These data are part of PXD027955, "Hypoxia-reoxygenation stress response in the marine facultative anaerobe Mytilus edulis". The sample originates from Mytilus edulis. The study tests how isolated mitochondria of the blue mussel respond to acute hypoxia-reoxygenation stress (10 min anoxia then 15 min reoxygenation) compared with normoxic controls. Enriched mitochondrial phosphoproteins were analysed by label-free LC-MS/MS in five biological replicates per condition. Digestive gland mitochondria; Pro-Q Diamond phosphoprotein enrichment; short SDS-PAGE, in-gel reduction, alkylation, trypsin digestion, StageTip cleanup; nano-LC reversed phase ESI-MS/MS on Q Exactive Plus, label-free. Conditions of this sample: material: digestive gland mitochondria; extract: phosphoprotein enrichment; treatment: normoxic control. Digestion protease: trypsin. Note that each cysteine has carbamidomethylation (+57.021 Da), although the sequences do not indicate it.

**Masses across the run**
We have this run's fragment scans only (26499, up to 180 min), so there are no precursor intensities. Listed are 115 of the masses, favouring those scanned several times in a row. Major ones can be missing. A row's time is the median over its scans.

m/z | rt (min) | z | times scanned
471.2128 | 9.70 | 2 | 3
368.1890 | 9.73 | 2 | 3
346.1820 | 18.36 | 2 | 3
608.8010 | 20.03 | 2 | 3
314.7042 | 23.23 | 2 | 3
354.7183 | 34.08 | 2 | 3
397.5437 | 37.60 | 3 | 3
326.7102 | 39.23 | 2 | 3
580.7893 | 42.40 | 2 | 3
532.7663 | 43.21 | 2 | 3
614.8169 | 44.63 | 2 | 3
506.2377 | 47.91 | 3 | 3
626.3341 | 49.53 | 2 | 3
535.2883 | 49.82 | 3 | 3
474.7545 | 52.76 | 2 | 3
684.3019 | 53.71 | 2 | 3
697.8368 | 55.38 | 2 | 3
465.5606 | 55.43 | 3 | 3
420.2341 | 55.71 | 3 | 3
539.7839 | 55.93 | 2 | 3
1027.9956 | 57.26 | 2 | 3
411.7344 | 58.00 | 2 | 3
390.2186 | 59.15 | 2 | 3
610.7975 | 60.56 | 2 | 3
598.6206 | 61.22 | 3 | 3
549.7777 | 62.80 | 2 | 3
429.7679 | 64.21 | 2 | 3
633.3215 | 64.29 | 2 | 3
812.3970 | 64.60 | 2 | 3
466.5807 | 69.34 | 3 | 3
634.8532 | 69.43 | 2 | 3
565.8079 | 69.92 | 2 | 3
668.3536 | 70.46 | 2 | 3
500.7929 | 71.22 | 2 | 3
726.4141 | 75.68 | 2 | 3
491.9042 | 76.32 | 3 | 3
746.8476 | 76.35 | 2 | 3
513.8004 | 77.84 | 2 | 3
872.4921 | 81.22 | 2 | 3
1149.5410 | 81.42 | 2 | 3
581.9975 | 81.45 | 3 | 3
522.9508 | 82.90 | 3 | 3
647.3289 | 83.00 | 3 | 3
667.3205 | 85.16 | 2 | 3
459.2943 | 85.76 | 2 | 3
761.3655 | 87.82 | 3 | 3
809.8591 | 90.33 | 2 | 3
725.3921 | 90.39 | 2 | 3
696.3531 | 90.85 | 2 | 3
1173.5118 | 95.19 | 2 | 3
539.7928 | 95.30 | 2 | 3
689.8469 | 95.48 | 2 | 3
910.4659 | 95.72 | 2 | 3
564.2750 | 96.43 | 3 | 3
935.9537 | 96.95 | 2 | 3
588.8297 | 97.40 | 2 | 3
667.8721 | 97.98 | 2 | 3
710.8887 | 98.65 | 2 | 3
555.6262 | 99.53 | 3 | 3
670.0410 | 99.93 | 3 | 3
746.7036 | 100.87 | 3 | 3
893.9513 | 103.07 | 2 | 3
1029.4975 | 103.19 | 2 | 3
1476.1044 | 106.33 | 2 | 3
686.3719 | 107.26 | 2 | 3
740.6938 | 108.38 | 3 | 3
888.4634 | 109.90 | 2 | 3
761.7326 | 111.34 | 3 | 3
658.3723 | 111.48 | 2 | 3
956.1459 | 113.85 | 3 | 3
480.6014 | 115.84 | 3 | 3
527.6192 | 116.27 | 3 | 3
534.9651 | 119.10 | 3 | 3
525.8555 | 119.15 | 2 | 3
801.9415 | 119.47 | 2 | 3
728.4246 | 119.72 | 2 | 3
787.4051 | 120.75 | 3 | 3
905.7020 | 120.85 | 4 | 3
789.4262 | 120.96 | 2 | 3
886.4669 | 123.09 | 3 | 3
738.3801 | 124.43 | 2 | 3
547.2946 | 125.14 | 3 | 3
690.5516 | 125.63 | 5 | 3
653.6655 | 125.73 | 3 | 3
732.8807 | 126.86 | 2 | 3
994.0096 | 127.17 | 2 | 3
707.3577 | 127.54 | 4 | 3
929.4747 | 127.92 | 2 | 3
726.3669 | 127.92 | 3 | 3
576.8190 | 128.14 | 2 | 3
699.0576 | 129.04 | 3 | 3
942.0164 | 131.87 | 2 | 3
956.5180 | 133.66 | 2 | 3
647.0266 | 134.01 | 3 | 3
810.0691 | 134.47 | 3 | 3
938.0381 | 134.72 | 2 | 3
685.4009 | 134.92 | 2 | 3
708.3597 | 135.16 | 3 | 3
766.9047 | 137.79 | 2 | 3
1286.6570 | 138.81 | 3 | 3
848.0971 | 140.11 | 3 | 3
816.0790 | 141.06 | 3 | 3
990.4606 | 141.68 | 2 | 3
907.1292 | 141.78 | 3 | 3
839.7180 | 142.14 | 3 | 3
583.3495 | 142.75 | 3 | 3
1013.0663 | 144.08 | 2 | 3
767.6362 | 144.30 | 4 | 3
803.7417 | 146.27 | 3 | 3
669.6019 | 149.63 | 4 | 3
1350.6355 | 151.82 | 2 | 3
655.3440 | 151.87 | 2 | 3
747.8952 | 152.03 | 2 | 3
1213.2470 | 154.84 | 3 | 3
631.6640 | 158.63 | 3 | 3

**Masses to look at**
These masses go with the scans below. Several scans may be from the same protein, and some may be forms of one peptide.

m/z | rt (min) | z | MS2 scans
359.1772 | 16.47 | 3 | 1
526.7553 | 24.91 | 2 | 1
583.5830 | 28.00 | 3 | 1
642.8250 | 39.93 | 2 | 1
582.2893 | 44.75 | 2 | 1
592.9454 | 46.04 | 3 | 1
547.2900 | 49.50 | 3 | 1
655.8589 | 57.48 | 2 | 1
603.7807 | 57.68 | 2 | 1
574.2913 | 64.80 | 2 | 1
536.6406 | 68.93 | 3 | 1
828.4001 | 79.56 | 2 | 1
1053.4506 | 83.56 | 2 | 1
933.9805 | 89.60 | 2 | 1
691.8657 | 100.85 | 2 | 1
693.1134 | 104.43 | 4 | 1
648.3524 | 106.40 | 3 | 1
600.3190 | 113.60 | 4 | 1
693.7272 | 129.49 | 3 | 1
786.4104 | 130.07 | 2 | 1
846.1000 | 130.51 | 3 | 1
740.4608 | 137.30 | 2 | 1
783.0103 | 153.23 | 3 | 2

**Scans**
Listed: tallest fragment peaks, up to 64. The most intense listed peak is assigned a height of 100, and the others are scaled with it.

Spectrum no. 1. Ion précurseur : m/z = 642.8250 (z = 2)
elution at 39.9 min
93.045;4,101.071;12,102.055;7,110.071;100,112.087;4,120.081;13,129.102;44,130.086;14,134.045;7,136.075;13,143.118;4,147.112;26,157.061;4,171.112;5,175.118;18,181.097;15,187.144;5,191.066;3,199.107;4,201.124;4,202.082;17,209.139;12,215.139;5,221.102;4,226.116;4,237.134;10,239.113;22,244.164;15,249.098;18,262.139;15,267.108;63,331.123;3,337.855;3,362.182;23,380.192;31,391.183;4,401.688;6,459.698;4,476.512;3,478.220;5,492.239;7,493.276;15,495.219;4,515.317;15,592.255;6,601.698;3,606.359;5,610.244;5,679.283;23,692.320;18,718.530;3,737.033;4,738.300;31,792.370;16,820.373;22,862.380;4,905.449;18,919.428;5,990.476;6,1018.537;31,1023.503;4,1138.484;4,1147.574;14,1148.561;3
Match: HELILSNSEDK, probability 0.99
Source protein: Coatomer subunit alpha (MEDL_38556, A0A8S3T263)
Ions assigned:
102.055: imm(E)
110.071: imm(H)
129.102: y1-H2O
130.086: y1-NH3
147.112: y1
201.124: int(LS)
202.082: int(SN)
239.113: a2
249.098: b2-H2O
262.139: y2
267.108: b2
331.123: int(NSE)
362.182: b3-H2O
380.192: b3
391.183: y3
478.220: y4
493.276: b4
592.255: y5
606.359: b5
679.283: y6
792.370: y7
905.449: y8
1018.537: y9
1023.503: b9
1147.574: y10

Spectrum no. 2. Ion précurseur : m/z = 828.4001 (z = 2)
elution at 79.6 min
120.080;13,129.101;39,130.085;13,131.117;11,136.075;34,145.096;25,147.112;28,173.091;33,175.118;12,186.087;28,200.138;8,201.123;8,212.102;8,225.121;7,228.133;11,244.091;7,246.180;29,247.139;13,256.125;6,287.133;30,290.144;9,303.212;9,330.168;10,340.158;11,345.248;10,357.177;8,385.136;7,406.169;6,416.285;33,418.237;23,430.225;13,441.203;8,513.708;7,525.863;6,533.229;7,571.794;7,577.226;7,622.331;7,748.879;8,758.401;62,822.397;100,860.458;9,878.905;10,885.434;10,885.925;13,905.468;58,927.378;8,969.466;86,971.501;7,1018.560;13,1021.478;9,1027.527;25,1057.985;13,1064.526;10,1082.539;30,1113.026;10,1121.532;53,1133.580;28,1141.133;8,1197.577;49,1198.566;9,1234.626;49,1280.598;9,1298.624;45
Match: ATGQTDLFGM(ox)SDAVVK, probability 0.99
Source protein: Coatomer subunit alpha (MEDL_38556, A0A8S3T263)
Ions assigned:
120.080: imm(F)
129.101: y1-H2O
130.085: y1-NH3
145.096: a2
147.112: y1
173.091: b2
186.087: int(GQ)
212.102: b3-H2O
246.180: y2
287.133: int(TGQ)
340.158: b4-H2O
345.248: y3
416.285: y4
441.203: b5-H2O
758.401: y8-CH4SO
822.397: y8
905.468: y9-CH4SO
969.466: y9
1133.580: y11-CH4SO
1197.577: y11
1234.626: y12-CH4SO
1298.624: y12

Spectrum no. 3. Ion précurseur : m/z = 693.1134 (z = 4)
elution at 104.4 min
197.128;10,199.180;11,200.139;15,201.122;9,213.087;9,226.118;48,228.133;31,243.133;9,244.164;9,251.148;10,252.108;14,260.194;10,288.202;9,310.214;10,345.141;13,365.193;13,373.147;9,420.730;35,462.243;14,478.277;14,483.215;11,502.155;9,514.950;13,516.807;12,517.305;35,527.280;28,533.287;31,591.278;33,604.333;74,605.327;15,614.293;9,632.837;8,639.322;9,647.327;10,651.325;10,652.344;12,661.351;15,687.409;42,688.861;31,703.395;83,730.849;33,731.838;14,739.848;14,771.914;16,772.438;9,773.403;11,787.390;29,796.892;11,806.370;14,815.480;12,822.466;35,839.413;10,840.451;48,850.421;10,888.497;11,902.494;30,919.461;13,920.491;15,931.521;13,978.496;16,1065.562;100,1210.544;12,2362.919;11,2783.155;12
Match: ENKEQADWLLHNIIPQHVSEQLK, probability 0.90
Source protein: Adenylate cyclase type 9 (MEDL_18127, A0A8S3RER8)
Ions assigned:
200.139: int(NI-CO)
226.118: int(PQ)
228.133: int(NI)
251.148: int(LH)
252.108: int(HN)
260.194: y2
345.141: int(SEQ)
365.193: int(LHN)
373.147: int(ADW)
420.730: y7++
462.243: int(PQHV)
478.277: int(LLHN)
483.215: b4-H2O
514.950: y13+++
517.305: y4
533.287: y9++
604.333: y5
614.293: b10++
688.861: precursor-NH3++++
703.395: y6
730.849: b12-H2O++
739.848: b12++
771.914: y13++
787.390: b13-H2O++
840.451: y7
1065.562: y9
1210.544: b10-NH3

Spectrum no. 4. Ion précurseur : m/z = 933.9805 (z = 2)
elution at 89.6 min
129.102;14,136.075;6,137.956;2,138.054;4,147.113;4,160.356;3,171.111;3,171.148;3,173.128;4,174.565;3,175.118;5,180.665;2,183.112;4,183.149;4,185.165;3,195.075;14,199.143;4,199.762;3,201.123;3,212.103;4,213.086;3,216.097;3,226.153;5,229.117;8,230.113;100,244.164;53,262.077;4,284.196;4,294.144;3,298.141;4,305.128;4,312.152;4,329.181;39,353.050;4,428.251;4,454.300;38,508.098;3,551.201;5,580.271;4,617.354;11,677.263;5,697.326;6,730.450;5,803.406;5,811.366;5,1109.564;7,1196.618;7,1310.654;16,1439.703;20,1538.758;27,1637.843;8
Match: TQVVENSTYDLYPIPK, probability 0.99
Source protein: Coatomer subunit alpha (MEDL_38556, A0A8S3T263)
Ions assigned:
129.102: y1-H2O
136.075: imm(Y)
147.113: y1
171.148: int(VV-CO)
199.143: int(VV)
201.123: int(VE-CO)
212.103: b2-H2O
213.086: b2-NH3
226.153: y2-H2O
229.117: int(VE)
230.113: b2
244.164: y2
312.152: b3-NH3
329.181: b3
428.251: b4
454.300: y4
617.354: y5
730.450: y6
1196.618: y10
1310.654: y11
1439.703: y12
1538.758: y13
1637.843: y14

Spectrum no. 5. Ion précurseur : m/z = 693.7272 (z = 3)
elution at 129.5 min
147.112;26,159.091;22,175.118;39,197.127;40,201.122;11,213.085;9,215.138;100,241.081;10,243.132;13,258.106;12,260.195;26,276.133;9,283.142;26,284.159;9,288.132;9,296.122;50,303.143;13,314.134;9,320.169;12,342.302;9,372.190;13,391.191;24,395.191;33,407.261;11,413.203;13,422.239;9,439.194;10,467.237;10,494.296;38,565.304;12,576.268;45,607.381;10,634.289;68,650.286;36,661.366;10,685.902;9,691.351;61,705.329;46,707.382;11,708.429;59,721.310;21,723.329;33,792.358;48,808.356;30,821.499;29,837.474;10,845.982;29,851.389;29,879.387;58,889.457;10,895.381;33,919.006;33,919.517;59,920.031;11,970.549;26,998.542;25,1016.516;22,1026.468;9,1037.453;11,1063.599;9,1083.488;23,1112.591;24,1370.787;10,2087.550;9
Match: ELFYRPPINQLTLSFLK, probability 0.99
Source protein: Adenylate cyclase type 9 (MEDL_18127, A0A8S3RER8)
Ions assigned:
147.112: y1
215.138: a2
243.132: b2
260.195: y2
372.190: b3-H2O
395.191: b6-NH3++
407.261: y3
422.239: int(PPIN)
467.237: int(FYR)
494.296: y4
607.381: y5
685.902: y12++
691.351: b5-H2O
708.429: y6
821.499: y7
919.006: y15++
998.542: b8-H2O
1063.599: y9
1112.591: b9-H2O
1370.787: y12

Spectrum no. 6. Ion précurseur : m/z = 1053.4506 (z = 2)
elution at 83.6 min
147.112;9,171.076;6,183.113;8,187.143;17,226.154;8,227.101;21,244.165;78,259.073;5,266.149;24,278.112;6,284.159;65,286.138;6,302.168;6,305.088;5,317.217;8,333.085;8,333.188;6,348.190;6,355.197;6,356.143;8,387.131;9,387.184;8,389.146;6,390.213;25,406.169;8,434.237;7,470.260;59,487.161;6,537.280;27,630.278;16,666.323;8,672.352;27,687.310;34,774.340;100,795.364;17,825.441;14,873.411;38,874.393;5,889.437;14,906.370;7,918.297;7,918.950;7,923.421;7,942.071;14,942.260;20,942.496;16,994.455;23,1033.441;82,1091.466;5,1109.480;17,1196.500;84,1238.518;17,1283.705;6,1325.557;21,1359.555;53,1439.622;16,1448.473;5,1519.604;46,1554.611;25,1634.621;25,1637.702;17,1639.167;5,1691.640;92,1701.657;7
Match: ISTLGDCYYCVSGCPEPK, probability 0.99
Source protein: Adenylate cyclase type 9 (MEDL_18127, A0A8S3RER8)
Ions assigned:
147.112: y1
183.113: b2-H2O
226.154: y2-H2O
227.101: int(PE)
244.165: y2
284.159: b3-H2O
286.138: int(LGD)
302.168: b3
305.088: int(SGC)
333.085: int(GDC)
355.197: y3-H2O
387.131: int(CPE)
387.184: int(TLGD)
470.260: y4
487.161: int(CYY)
687.310: y6
774.340: y7
873.411: y8
1033.441: y9
1196.500: y10
1359.555: y11
1519.604: y12
1634.621: y13
1691.640: y14

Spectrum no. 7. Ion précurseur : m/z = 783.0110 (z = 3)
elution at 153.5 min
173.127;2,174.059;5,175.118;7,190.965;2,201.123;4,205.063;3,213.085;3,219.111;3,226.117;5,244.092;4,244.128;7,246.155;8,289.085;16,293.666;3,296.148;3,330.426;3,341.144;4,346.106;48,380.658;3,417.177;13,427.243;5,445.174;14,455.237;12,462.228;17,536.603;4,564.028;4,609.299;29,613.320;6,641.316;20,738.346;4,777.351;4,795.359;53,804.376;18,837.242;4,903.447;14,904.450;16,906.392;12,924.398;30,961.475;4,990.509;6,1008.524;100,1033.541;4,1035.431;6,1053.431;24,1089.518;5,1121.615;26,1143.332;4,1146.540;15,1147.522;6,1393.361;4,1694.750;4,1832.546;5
Match: unknown
Part of the spectrum fits: AFVHWYVGEGM(ox)EEGEFSEAR/3 at m/z 782.68, with y1 175.118, b2 219.111, y2 246.155, b4 455.237, y4 462.228, y5 609.299, b5 641.316, y6 738.346, y7 795.359, b7 903.447, b9 1089.518, b10 1146.540

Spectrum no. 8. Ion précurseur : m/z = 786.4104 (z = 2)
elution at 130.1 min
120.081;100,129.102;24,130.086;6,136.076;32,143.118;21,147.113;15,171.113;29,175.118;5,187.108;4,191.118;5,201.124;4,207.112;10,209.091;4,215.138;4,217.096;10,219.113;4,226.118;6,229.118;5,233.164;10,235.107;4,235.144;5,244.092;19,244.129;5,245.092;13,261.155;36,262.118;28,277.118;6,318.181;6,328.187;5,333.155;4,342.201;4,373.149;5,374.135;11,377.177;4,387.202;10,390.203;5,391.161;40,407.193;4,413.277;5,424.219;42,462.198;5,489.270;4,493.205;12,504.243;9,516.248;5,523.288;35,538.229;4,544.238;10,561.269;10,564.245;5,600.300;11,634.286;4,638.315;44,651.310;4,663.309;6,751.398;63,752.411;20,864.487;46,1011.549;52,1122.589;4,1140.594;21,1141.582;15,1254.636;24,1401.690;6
Match: VAFNEFILDVYNK, probability 0.99
Source protein: MRPS27 (MEDL_52576, A0A8S3UC83)
Ions assigned:
120.081: imm(F)
129.102: y1-H2O
130.086: y1-NH3
136.076: imm(Y)
143.118: a2
147.113: y1
171.113: b2
191.118: int(AF-CO)
201.124: int(LD-CO)
219.113: int(AF)
229.118: int(LD)
244.092: int(NE)
244.129: y2-NH3
261.155: y2
262.118: int(FN)
277.118: int(EF)
318.181: b3
328.187: int(LDV)
333.155: int(AFN)
342.201: int(ILD)
373.149: int(FNE-H2O)
390.203: int(EFI)
391.161: int(FNE)
407.193: y3-NH3
424.219: y3
462.198: int(AFNE)
489.270: int(FILD)
504.243: int(NEFI)
523.288: y4
538.229: int(FNEF)
544.238: b5-NH3
561.269: b5
638.315: y5
751.398: y6
864.487: y7
1011.549: y8
1122.589: y9-H2O
1140.594: y9
1254.636: y10

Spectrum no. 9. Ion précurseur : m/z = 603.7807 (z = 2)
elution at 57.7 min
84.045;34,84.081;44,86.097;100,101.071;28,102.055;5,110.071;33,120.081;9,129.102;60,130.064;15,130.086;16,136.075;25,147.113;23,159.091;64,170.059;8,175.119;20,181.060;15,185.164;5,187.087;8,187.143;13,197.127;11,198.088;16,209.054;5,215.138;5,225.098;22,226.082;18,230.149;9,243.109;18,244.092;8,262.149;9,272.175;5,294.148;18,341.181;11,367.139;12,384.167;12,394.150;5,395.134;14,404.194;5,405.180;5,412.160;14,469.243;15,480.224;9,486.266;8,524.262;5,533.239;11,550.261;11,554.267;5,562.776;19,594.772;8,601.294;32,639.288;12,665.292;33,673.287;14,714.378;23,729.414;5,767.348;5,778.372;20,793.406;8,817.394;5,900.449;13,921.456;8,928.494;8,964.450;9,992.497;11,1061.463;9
Match: QNWLDQQM(ox)K, probability 0.99
Source protein: MRPS27 (MEDL_52576, A0A8S3UC83)
Ions assigned:
84.045: imm(Q-NH3)
84.081: imm(K-NH3)
86.097: imm(L/I)
101.071: a1
129.102: y1-H2O
130.086: y1-NH3
147.113: y1
159.091: imm(W)
225.098: b2-H2O
226.082: b2-NH3
230.149: y2-CH4SO
243.109: b2
244.092: int(DQ)
294.148: y2
404.194: y3-H2O
405.180: y3-NH3
412.160: b3-NH3
486.266: y4-CH4SO
524.262: b4-H2O
533.239: y4-NH3
550.261: y4
594.772: precursor-H2O++
601.294: y5-CH4SO
639.288: b5-H2O
665.292: y5
714.378: y6-CH4SO
767.348: b6-H2O
778.372: y6
964.450: y7
1061.463: y8-NH3

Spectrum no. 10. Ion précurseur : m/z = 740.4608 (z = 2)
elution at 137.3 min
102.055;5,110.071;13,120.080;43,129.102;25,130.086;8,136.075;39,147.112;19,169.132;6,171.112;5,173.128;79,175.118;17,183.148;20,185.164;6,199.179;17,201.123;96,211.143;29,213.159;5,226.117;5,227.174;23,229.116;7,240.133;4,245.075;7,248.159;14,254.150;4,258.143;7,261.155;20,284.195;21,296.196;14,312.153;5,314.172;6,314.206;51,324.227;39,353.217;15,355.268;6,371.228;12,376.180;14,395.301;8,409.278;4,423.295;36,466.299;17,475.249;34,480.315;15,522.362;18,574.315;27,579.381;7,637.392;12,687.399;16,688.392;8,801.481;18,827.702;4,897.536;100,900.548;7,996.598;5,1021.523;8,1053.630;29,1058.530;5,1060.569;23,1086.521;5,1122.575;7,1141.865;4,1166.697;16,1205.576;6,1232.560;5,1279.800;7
Match: SILLGVPLLVVDNK, probability 0.99
Source protein: Coatomer subunit alpha (MEDL_38556, A0A8S3T263)
Ions assigned:
129.102: y1-H2O
130.086: y1-NH3
147.112: y1
171.112: int(LG)
173.128: a2
183.148: int(PL-CO)
185.164: int(LV-CO)
199.179: int(IL-CO)
201.123: b2
211.143: int(PL)
213.159: int(LV)
227.174: int(IL)
254.150: int(GVP)
261.155: y2
284.195: int(LLG)
296.196: b3-H2O
314.206: b3
324.227: int(PLL)
376.180: y3
409.278: b4-H2O
423.295: int(VPLL)
466.299: b5-H2O
475.249: y4
522.362: int(PLLVV)
574.315: y5
637.392: int(PLLVVD)
687.399: y6
897.536: y8
996.598: y9
1053.630: y10
1166.697: y11
1279.800: y12

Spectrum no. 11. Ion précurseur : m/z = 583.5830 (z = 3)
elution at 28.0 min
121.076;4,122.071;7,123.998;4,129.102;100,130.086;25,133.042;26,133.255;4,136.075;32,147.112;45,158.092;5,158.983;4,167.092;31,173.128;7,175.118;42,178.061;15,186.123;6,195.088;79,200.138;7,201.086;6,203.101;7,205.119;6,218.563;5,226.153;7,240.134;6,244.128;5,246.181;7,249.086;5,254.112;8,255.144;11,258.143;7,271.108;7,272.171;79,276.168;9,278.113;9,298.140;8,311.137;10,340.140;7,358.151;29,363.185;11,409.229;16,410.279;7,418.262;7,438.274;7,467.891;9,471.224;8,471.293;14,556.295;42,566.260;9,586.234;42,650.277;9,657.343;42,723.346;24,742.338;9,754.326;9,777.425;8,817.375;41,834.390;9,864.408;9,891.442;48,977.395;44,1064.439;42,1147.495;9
Match: GHYNNVSCCTFHPR, probability 0.99
Source protein: Coatomer subunit alpha (MEDL_38556, A0A8S3T263)
Ions assigned:
133.042: imm(C(cam))
136.075: imm(Y)
158.092: y1-NH3
167.092: a2
175.118: y1
195.088: b2
205.119: y3++
255.144: y2-NH3
272.171: y2
278.113: int(YN)
340.140: b3-H2O
358.151: b3
409.229: y3
556.295: y4
586.234: b5
657.343: y5
754.326: b7-H2O
817.375: y6
977.395: y7
1064.439: y8

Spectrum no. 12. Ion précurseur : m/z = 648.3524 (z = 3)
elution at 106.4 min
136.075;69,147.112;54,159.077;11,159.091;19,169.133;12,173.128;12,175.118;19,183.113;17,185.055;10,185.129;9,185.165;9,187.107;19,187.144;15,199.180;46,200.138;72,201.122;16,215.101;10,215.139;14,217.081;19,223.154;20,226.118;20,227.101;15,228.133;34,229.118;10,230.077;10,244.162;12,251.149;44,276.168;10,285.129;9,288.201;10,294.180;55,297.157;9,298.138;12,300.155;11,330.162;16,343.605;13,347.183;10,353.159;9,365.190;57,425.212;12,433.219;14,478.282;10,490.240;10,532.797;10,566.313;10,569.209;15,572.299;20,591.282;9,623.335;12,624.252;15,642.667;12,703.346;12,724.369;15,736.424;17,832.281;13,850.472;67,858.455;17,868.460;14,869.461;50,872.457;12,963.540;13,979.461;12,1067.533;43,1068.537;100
Match: NIHLEEDKLNLSEIFK isolated at M+1, probability 0.99
Source protein: non-specific serine/threonine protein kinase (MEDL_2396, A0A8S3PSU3)
Ions assigned:
147.112: y1
200.138: a2
228.133: b2
276.168: y2-H2O
294.180: y2
330.162: int(LSE)
347.183: b3-H2O
365.190: b3
478.282: b4
490.240: b8++
572.299: y14+++
623.335: y5
724.369: y12-NH3++
736.424: y6
850.472: y7
963.540: y8
979.461: b8

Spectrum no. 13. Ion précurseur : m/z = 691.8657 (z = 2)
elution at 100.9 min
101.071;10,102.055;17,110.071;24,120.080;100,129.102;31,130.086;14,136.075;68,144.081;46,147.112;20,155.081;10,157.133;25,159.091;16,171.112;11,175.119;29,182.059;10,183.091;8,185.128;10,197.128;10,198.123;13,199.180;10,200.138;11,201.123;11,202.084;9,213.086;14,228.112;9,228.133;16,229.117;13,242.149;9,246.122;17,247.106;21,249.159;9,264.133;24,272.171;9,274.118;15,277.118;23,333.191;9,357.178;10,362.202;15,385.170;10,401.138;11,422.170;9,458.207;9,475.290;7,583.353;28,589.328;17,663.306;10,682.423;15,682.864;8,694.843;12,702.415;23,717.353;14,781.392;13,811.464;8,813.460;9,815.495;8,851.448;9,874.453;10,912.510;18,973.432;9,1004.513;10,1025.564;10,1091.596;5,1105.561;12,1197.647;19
Match: QYFEIININTK, probability 0.99
Source protein: Uncharacterized protein (MEDL_6485, A0A8S3Q6Z5)
Ions assigned:
101.071: a1
102.055: imm(E)
120.080: imm(F)
129.102: y1-H2O
130.086: y1-NH3
136.075: imm(Y)
147.112: y1
264.133: a2
274.118: b2-H2O
362.202: y3
422.170: b3-NH3
475.290: y4
589.328: y5
663.306: b5-H2O
682.864: precursor-H2O++
702.415: y6
815.495: y7
1004.513: b8-NH3
1091.596: y9

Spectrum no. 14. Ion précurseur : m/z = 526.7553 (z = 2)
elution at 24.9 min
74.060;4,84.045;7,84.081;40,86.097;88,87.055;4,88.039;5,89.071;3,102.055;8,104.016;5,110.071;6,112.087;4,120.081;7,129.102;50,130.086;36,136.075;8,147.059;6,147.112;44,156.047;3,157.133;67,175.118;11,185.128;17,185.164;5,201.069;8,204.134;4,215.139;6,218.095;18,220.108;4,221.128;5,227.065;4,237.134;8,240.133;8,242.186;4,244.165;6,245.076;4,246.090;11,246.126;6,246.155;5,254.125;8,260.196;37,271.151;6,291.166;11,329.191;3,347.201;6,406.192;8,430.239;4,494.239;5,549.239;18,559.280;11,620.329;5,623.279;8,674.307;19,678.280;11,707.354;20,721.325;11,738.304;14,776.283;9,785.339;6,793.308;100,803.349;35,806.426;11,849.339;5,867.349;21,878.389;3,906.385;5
Match: NRYDEDLK, probability 0.99
Source protein: Adenylate cyclase type 9 (MEDL_18127, A0A8S3RER8)
Ions assigned:
84.045: imm(E-H2O)
84.081: imm(K-NH3)
86.097: imm(L/I)
87.055: a1
88.039: imm(D)
102.055: imm(E)
112.087: imm(R-NH3)
129.102: y1-H2O
130.086: y1-NH3
136.075: imm(Y)
147.112: y1
227.065: int(DE-H2O)
242.186: y2-H2O
245.076: int(DE)
254.125: b2-NH3
260.196: y2
271.151: b2
549.239: b4
678.280: b5
776.283: b6-NH3
793.308: b6
906.385: b7

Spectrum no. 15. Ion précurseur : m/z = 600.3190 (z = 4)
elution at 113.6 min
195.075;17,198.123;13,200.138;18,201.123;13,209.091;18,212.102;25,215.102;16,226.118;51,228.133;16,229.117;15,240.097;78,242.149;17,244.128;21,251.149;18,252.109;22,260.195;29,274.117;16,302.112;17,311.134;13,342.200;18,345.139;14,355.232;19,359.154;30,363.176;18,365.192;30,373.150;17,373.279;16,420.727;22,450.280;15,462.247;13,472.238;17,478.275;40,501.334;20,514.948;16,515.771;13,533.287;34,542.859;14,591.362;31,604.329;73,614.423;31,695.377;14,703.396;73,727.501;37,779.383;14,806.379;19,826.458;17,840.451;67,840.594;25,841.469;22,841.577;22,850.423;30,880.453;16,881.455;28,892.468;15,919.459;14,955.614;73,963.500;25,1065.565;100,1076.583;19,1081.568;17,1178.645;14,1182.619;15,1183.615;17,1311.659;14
Compared with scan 3, the neutral mass is about 371.18 Da lighter. The peaks in common include that scan's y2, y5, y6, y7, y7++, y9, y9++ and y13+++.
Match: EQADWLLHNIIPQHVSEQLK, probability 0.90
Source protein: Adenylate cyclase type 9 (MEDL_18127, A0A8S3RER8)
Ions assigned:
240.097: b2-H2O
260.195: y2
311.134: b3-H2O
345.139: int(SEQ)
363.176: int(PQH)
365.192: int(LHN)
373.150: int(ADW)
420.727: y7++
478.275: int(LLHN)
514.948: y13+++
533.287: y9++
604.329: y5
703.396: y6
840.451: y7
1065.565: y9
1178.645: y10

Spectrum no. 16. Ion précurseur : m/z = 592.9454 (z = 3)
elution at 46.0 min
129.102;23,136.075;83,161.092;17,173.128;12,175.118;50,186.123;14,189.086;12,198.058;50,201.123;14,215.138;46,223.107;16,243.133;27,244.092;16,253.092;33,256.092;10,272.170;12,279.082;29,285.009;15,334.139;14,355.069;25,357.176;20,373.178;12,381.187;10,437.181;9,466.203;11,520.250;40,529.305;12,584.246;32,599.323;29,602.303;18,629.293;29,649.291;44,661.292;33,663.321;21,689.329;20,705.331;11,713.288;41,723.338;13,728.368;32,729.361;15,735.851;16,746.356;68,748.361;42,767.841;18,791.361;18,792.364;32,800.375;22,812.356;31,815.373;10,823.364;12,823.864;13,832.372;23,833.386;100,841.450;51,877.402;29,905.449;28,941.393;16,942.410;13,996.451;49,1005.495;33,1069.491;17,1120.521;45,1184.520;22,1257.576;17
Match: IENVHDKEVEFM(ox)DR, probability 0.99
Source protein: MRPS27 (MEDL_52576, A0A8S3UC83)
Ions assigned:
175.118: y1
215.138: a2
243.133: b2
357.176: b3
373.178: y3-CH4SO
381.187: int(HDK)
437.181: y3
466.203: int(NVHD)
520.250: y4-CH4SO
584.246: y4
629.293: y10-CH4SO++
649.291: y5-CH4SO
661.292: y10++
713.288: y5
735.851: y12-CH4SO++
748.361: y6-CH4SO
767.841: y12++
812.356: y6
823.364: y13-H2O++
823.864: y13-H2O++ isotope
832.372: y13++
877.402: y7-CH4SO
941.393: y7
1005.495: y8-CH4SO
1069.491: y8
1120.521: y9-CH4SO
1184.520: y9
1257.576: y10-CH4SO

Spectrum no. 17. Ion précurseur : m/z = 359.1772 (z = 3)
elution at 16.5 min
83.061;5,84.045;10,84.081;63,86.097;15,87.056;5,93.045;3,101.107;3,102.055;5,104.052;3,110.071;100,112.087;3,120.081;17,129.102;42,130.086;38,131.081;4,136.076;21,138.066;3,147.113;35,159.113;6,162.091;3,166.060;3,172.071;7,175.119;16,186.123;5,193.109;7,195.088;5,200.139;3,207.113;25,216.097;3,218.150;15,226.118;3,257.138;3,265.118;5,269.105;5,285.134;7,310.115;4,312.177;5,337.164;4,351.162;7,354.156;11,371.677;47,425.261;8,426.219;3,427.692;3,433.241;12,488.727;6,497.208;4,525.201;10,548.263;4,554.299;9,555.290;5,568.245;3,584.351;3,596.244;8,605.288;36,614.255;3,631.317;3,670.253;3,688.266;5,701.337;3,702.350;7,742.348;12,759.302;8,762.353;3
Match: VSFHGDSGAAK, probability 0.99
Source protein: Adenylate cyclase type 9 (MEDL_18127, A0A8S3RER8)
Ions assigned:
84.081: imm(K-NH3)
101.107: imm(K)
110.071: imm(H)
120.081: imm(F)
129.102: y1-H2O
130.086: y1-NH3
147.113: y1
159.113: a2
195.088: int(HG)
200.139: y2-H2O
216.097: int(SGA)
218.150: y2
257.138: int(FH-CO)
285.134: int(FH)
310.115: int(HGD)
371.677: y8++
433.241: y5
488.727: y10++
548.263: y6
605.288: y7
742.348: y8

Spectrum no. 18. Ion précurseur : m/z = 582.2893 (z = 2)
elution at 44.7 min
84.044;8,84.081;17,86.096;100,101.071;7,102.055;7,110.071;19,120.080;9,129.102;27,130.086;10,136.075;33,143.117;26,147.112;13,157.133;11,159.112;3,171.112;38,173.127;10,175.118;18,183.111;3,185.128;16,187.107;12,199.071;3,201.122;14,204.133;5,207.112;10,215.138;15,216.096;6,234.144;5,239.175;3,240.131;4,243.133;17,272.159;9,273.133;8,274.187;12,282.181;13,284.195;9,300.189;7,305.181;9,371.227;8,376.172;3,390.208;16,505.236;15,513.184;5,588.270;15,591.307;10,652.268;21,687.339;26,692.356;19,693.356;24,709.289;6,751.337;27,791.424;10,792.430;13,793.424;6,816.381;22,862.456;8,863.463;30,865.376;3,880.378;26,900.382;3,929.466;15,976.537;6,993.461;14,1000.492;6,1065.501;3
Match: VALEVM(ox)DSQR, probability 0.99
Source protein: Adenylate cyclase type 9 (MEDL_18127, A0A8S3RER8)
Ions assigned:
84.044: imm(E-H2O)
86.096: imm(L/I)
101.071: imm(Q)
102.055: imm(E)
143.117: a2
171.112: b2
175.118: y1
284.195: b3
376.172: y6++
390.208: y3
505.236: y4
588.270: y5-CH4SO
652.268: y5
687.339: y6-CH4SO
751.337: y6
816.381: y7-CH4SO
880.378: y7
929.466: y8-CH4SO
993.461: y8
Looks chimeric with: VSIAVTGGTATGK/2 at m/z 581.33, with y1 147.112, b2 187.107, y2 204.133, b3 300.189, y3 305.181, b4 371.227, y7 591.307, y8 692.356, y9 791.424, y10 862.456

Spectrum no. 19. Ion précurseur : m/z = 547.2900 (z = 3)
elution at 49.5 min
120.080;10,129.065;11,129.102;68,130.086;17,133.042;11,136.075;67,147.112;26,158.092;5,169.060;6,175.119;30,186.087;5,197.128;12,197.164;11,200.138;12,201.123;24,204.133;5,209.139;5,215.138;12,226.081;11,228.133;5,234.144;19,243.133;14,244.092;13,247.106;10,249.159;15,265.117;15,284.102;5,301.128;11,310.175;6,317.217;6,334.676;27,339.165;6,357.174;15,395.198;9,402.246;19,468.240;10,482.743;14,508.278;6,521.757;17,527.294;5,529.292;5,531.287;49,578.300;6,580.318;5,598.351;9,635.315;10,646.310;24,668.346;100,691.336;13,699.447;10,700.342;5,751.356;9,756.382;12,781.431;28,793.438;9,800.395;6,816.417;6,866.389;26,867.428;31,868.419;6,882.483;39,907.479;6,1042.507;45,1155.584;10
Match: KLENLCTIHENIR, probability 0.99
Source protein: Coatomer subunit alpha (MEDL_38556, A0A8S3T263)
Ions assigned:
133.042: imm(C(cam))
158.092: y1-NH3
175.119: y1
197.128: int(TI-H2O)
200.138: int(NL-CO)
215.138: int(TI)
226.081: int(EN-H2O)
228.133: int(NL)
243.133: int(LE)
244.092: int(EN)
334.676: y5++
339.165: int(LEN-H2O)
357.174: int(LEN)
402.246: y3
468.240: b4-NH3
521.757: y8++
531.287: y4
578.300: y9++
598.351: b5
635.315: y10++
668.346: y5
691.336: y11-NH3++
756.382: y12++
781.431: y6
882.483: y7
1042.507: y8
1155.584: y9

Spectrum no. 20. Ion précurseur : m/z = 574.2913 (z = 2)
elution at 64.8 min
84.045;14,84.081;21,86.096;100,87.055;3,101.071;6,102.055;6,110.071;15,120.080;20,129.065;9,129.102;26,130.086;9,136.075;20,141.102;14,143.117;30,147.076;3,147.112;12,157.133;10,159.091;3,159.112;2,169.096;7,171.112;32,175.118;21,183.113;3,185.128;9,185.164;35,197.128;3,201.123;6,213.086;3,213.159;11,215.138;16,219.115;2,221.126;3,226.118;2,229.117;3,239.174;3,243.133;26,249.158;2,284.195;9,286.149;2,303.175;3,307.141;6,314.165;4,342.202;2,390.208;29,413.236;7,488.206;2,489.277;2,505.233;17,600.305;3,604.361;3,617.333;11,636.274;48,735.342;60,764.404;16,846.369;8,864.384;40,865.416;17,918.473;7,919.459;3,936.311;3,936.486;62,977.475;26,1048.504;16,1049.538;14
Relative to scan 18, this peptide measures about 16.00 Da lighter. Recurring here: scan 18's b2, b3, y1, y3 and y4. Moved by the same mass: that scan's y5 to 636.274, y6 to 735.342, y7 to 864.384, y8 to 977.475.
Match: VALEVMDSQR, probability 0.99
Source protein: Adenylate cyclase type 9 (MEDL_18127, A0A8S3RER8)
Ions assigned:
84.045: imm(E-H2O)
86.096: imm(L/I)
101.071: imm(Q)
102.055: imm(E)
143.117: a2
157.133: int(AL-CO)
171.112: b2
175.118: y1
185.128: int(AL)
201.123: int(EV-CO)
215.138: int(LE-CO)
229.117: int(EV)
243.133: int(LE)
284.195: b3
286.149: y2-NH3
303.175: y2
342.202: int(LEV)
390.208: y3
413.236: b4
488.206: y4-NH3
505.233: y4
636.274: y5
735.342: y6
846.369: y7-H2O
864.384: y7
977.475: y8
1048.504: y9

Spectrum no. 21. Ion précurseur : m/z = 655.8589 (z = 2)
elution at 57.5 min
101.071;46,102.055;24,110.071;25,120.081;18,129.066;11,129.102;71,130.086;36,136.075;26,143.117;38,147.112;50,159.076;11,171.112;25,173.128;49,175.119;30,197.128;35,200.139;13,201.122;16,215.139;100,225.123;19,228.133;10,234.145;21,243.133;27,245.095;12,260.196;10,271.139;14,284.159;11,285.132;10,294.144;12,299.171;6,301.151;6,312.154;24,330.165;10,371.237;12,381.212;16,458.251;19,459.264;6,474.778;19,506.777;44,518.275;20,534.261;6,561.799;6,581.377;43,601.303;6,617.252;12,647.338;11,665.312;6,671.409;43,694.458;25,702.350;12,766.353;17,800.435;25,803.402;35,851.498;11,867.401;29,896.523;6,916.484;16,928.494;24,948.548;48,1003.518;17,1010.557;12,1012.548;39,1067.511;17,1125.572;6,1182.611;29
Match: KGDNSDIPLPVR, probability 0.90
Source protein: E3 ubiquitin-protein ligase CBL (MEDL_9530, A0A8S3QJ78)
Ions assigned:
175.119: y1
301.151: b3
371.237: y3
581.377: y5
617.252: b6
647.338: precursor-NH3++
694.458: y6
896.523: y8
1010.557: y9
1125.572: y10
1182.611: y11
Looks chimeric with: ELSLTTM(ox)HFSK/2 at m/z 655.33, with y1 147.112, y2 234.145, b2 243.133, b3 330.165, y3 381.212, y4 518.275, y6 766.353, y7 867.401, y9 1067.511

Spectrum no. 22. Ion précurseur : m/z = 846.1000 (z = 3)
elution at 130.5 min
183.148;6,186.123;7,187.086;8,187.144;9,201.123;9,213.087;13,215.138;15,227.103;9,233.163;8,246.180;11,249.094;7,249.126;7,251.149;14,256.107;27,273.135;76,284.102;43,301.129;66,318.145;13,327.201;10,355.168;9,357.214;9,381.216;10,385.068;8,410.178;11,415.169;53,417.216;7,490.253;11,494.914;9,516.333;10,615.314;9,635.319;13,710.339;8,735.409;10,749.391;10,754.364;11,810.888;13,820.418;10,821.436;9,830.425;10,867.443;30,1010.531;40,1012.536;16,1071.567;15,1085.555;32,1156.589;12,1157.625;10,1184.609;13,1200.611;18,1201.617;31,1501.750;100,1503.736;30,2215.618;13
Match: NWNVLAVTHPGYVAFLTYDEVK, probability 0.90
Source protein: E3 ubiquitin-protein ligase CBL (MEDL_9530, A0A8S3QJ78)
Ions assigned:
187.144: int(LT-CO)
201.123: int(VT)
215.138: int(LT)
246.180: y2
273.135: a2
284.102: b2-NH3
301.129: b2
318.145: int(PGY)
327.201: int(NVL)
357.214: y3-H2O
415.169: b3
490.253: y4
635.319: int(PGYVAF)
754.364: y6
867.443: y7
1085.555: y9
1184.609: y10
1501.750: y13

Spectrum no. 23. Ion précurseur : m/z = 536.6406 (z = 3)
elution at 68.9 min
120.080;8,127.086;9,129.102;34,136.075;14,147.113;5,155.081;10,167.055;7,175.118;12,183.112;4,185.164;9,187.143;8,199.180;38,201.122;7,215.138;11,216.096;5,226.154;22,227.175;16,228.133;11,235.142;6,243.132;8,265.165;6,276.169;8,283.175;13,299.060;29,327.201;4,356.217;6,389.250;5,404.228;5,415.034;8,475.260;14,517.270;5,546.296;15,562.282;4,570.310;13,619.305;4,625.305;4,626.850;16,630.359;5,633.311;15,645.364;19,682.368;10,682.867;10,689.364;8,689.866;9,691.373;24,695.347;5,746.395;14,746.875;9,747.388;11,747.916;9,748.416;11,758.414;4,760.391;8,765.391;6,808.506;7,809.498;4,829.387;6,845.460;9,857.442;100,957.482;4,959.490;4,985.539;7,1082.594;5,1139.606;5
Match: LLELGPKPDVAAQTR, probability 0.99
Source protein: Coatomer subunit alpha (MEDL_38556, A0A8S3T263)
Ions assigned:
127.086: int(GP-CO)
155.081: int(GP)
175.118: y1
199.180: a2
215.138: int(LE-CO)
226.154: int(PK)
227.175: b2
243.132: int(LE)
276.169: y2
283.175: int(GPK)
356.217: b3
404.228: y3
475.260: y4
546.296: y5
570.310: y11++
626.850: y12++
645.364: y6
682.368: y13-H2O++
682.867: y13-NH3++
691.373: y13++
747.916: y14++
748.416: y14++ isotope
760.391: y7
857.442: y8
985.539: y9
1082.594: y10
1139.606: y11

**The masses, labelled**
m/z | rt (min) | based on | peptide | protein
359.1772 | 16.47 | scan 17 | VSFHGDSGAAK | Adenylate cyclase type 9 (A0A8S3RER8)
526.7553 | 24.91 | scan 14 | NRYDEDLK | Adenylate cyclase type 9 (A0A8S3RER8)
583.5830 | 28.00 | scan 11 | GHYNNVSCCTFHPR | Coatomer subunit alpha (A0A8S3T263)
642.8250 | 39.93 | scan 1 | HELILSNSEDK | Coatomer subunit alpha (A0A8S3T263)
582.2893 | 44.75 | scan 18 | VALEVM(ox)DSQR | Adenylate cyclase type 9 (A0A8S3RER8)
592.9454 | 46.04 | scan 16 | IENVHDKEVEFM(ox)DR | MRPS27 (A0A8S3UC83)
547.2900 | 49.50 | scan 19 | KLENLCTIHENIR | Coatomer subunit alpha (A0A8S3T263)
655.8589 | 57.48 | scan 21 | KGDNSDIPLPVR | E3 ubiquitin-protein ligase CBL (A0A8S3QJ78)
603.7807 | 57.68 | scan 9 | QNWLDQQM(ox)K | MRPS27 (A0A8S3UC83)
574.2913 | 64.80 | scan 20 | VALEVMDSQR | Adenylate cyclase type 9 (A0A8S3RER8)
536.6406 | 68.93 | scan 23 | LLELGPKPDVAAQTR | Coatomer subunit alpha (A0A8S3T263)
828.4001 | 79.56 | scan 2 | ATGQTDLFGM(ox)SDAVVK | Coatomer subunit alpha (A0A8S3T263)
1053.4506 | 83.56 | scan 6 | ISTLGDCYYCVSGCPEPK | Adenylate cyclase type 9 (A0A8S3RER8)
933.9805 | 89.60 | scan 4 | TQVVENSTYDLYPIPK | Coatomer subunit alpha (A0A8S3T263)
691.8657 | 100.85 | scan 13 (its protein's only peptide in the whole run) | QYFEIININTK | Uncharacterized protein (A0A8S3Q6Z5) (rests on one peptide)
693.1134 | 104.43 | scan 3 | ENKEQADWLLHNIIPQHVSEQLK | Adenylate cyclase type 9 (A0A8S3RER8)
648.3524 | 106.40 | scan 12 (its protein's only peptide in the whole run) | NIHLEEDKLNLSEIFK isolated at M+1 | non-specific serine/threonine protein kinase (A0A8S3PSU3) (rests on one peptide)
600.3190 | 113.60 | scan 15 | EQADWLLHNIIPQHVSEQLK | Adenylate cyclase type 9 (A0A8S3RER8)
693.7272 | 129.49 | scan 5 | ELFYRPPINQLTLSFLK | Adenylate cyclase type 9 (A0A8S3RER8)
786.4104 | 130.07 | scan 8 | VAFNEFILDVYNK | MRPS27 (A0A8S3UC83)
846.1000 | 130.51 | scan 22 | NWNVLAVTHPGYVAFLTYDEVK | E3 ubiquitin-protein ligase CBL (A0A8S3QJ78)
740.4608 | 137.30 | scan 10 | SILLGVPLLVVDNK | Coatomer subunit alpha (A0A8S3T263)
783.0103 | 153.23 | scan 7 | unknown | -

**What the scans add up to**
- Scans 1, 2, 4, 10, 11, 19 and 23: 7 peptides of Coatomer subunit alpha (MEDL_38556, A0A8S3T263). These scans cover residues 185-200, 249-273, 385-400, 519-531, 1032-1045 and 1129-1143 of its 1225 residues.
- Scans 3, 5, 6, 14, 15, 17, 18 and 20: 7 peptides of Adenylate cyclase type 9 (MEDL_18127, A0A8S3RER8). These scans cover residues 274-283, 364-381, 651-667, 676-683, 914-924 and 931-953 of its 1132 residues.
- Scans 8, 9 and 16: 3 peptides of MRPS27 (MEDL_52576, A0A8S3UC83). These scans cover residues 51-63, 81-94 and 396-404 of its 479 residues.
- Scans 21 and 22: 2 peptides of E3 ubiquitin-protein ligase CBL (MEDL_9530, A0A8S3QJ78). These scans cover residues 41-62 and 455-466 of its 528 residues.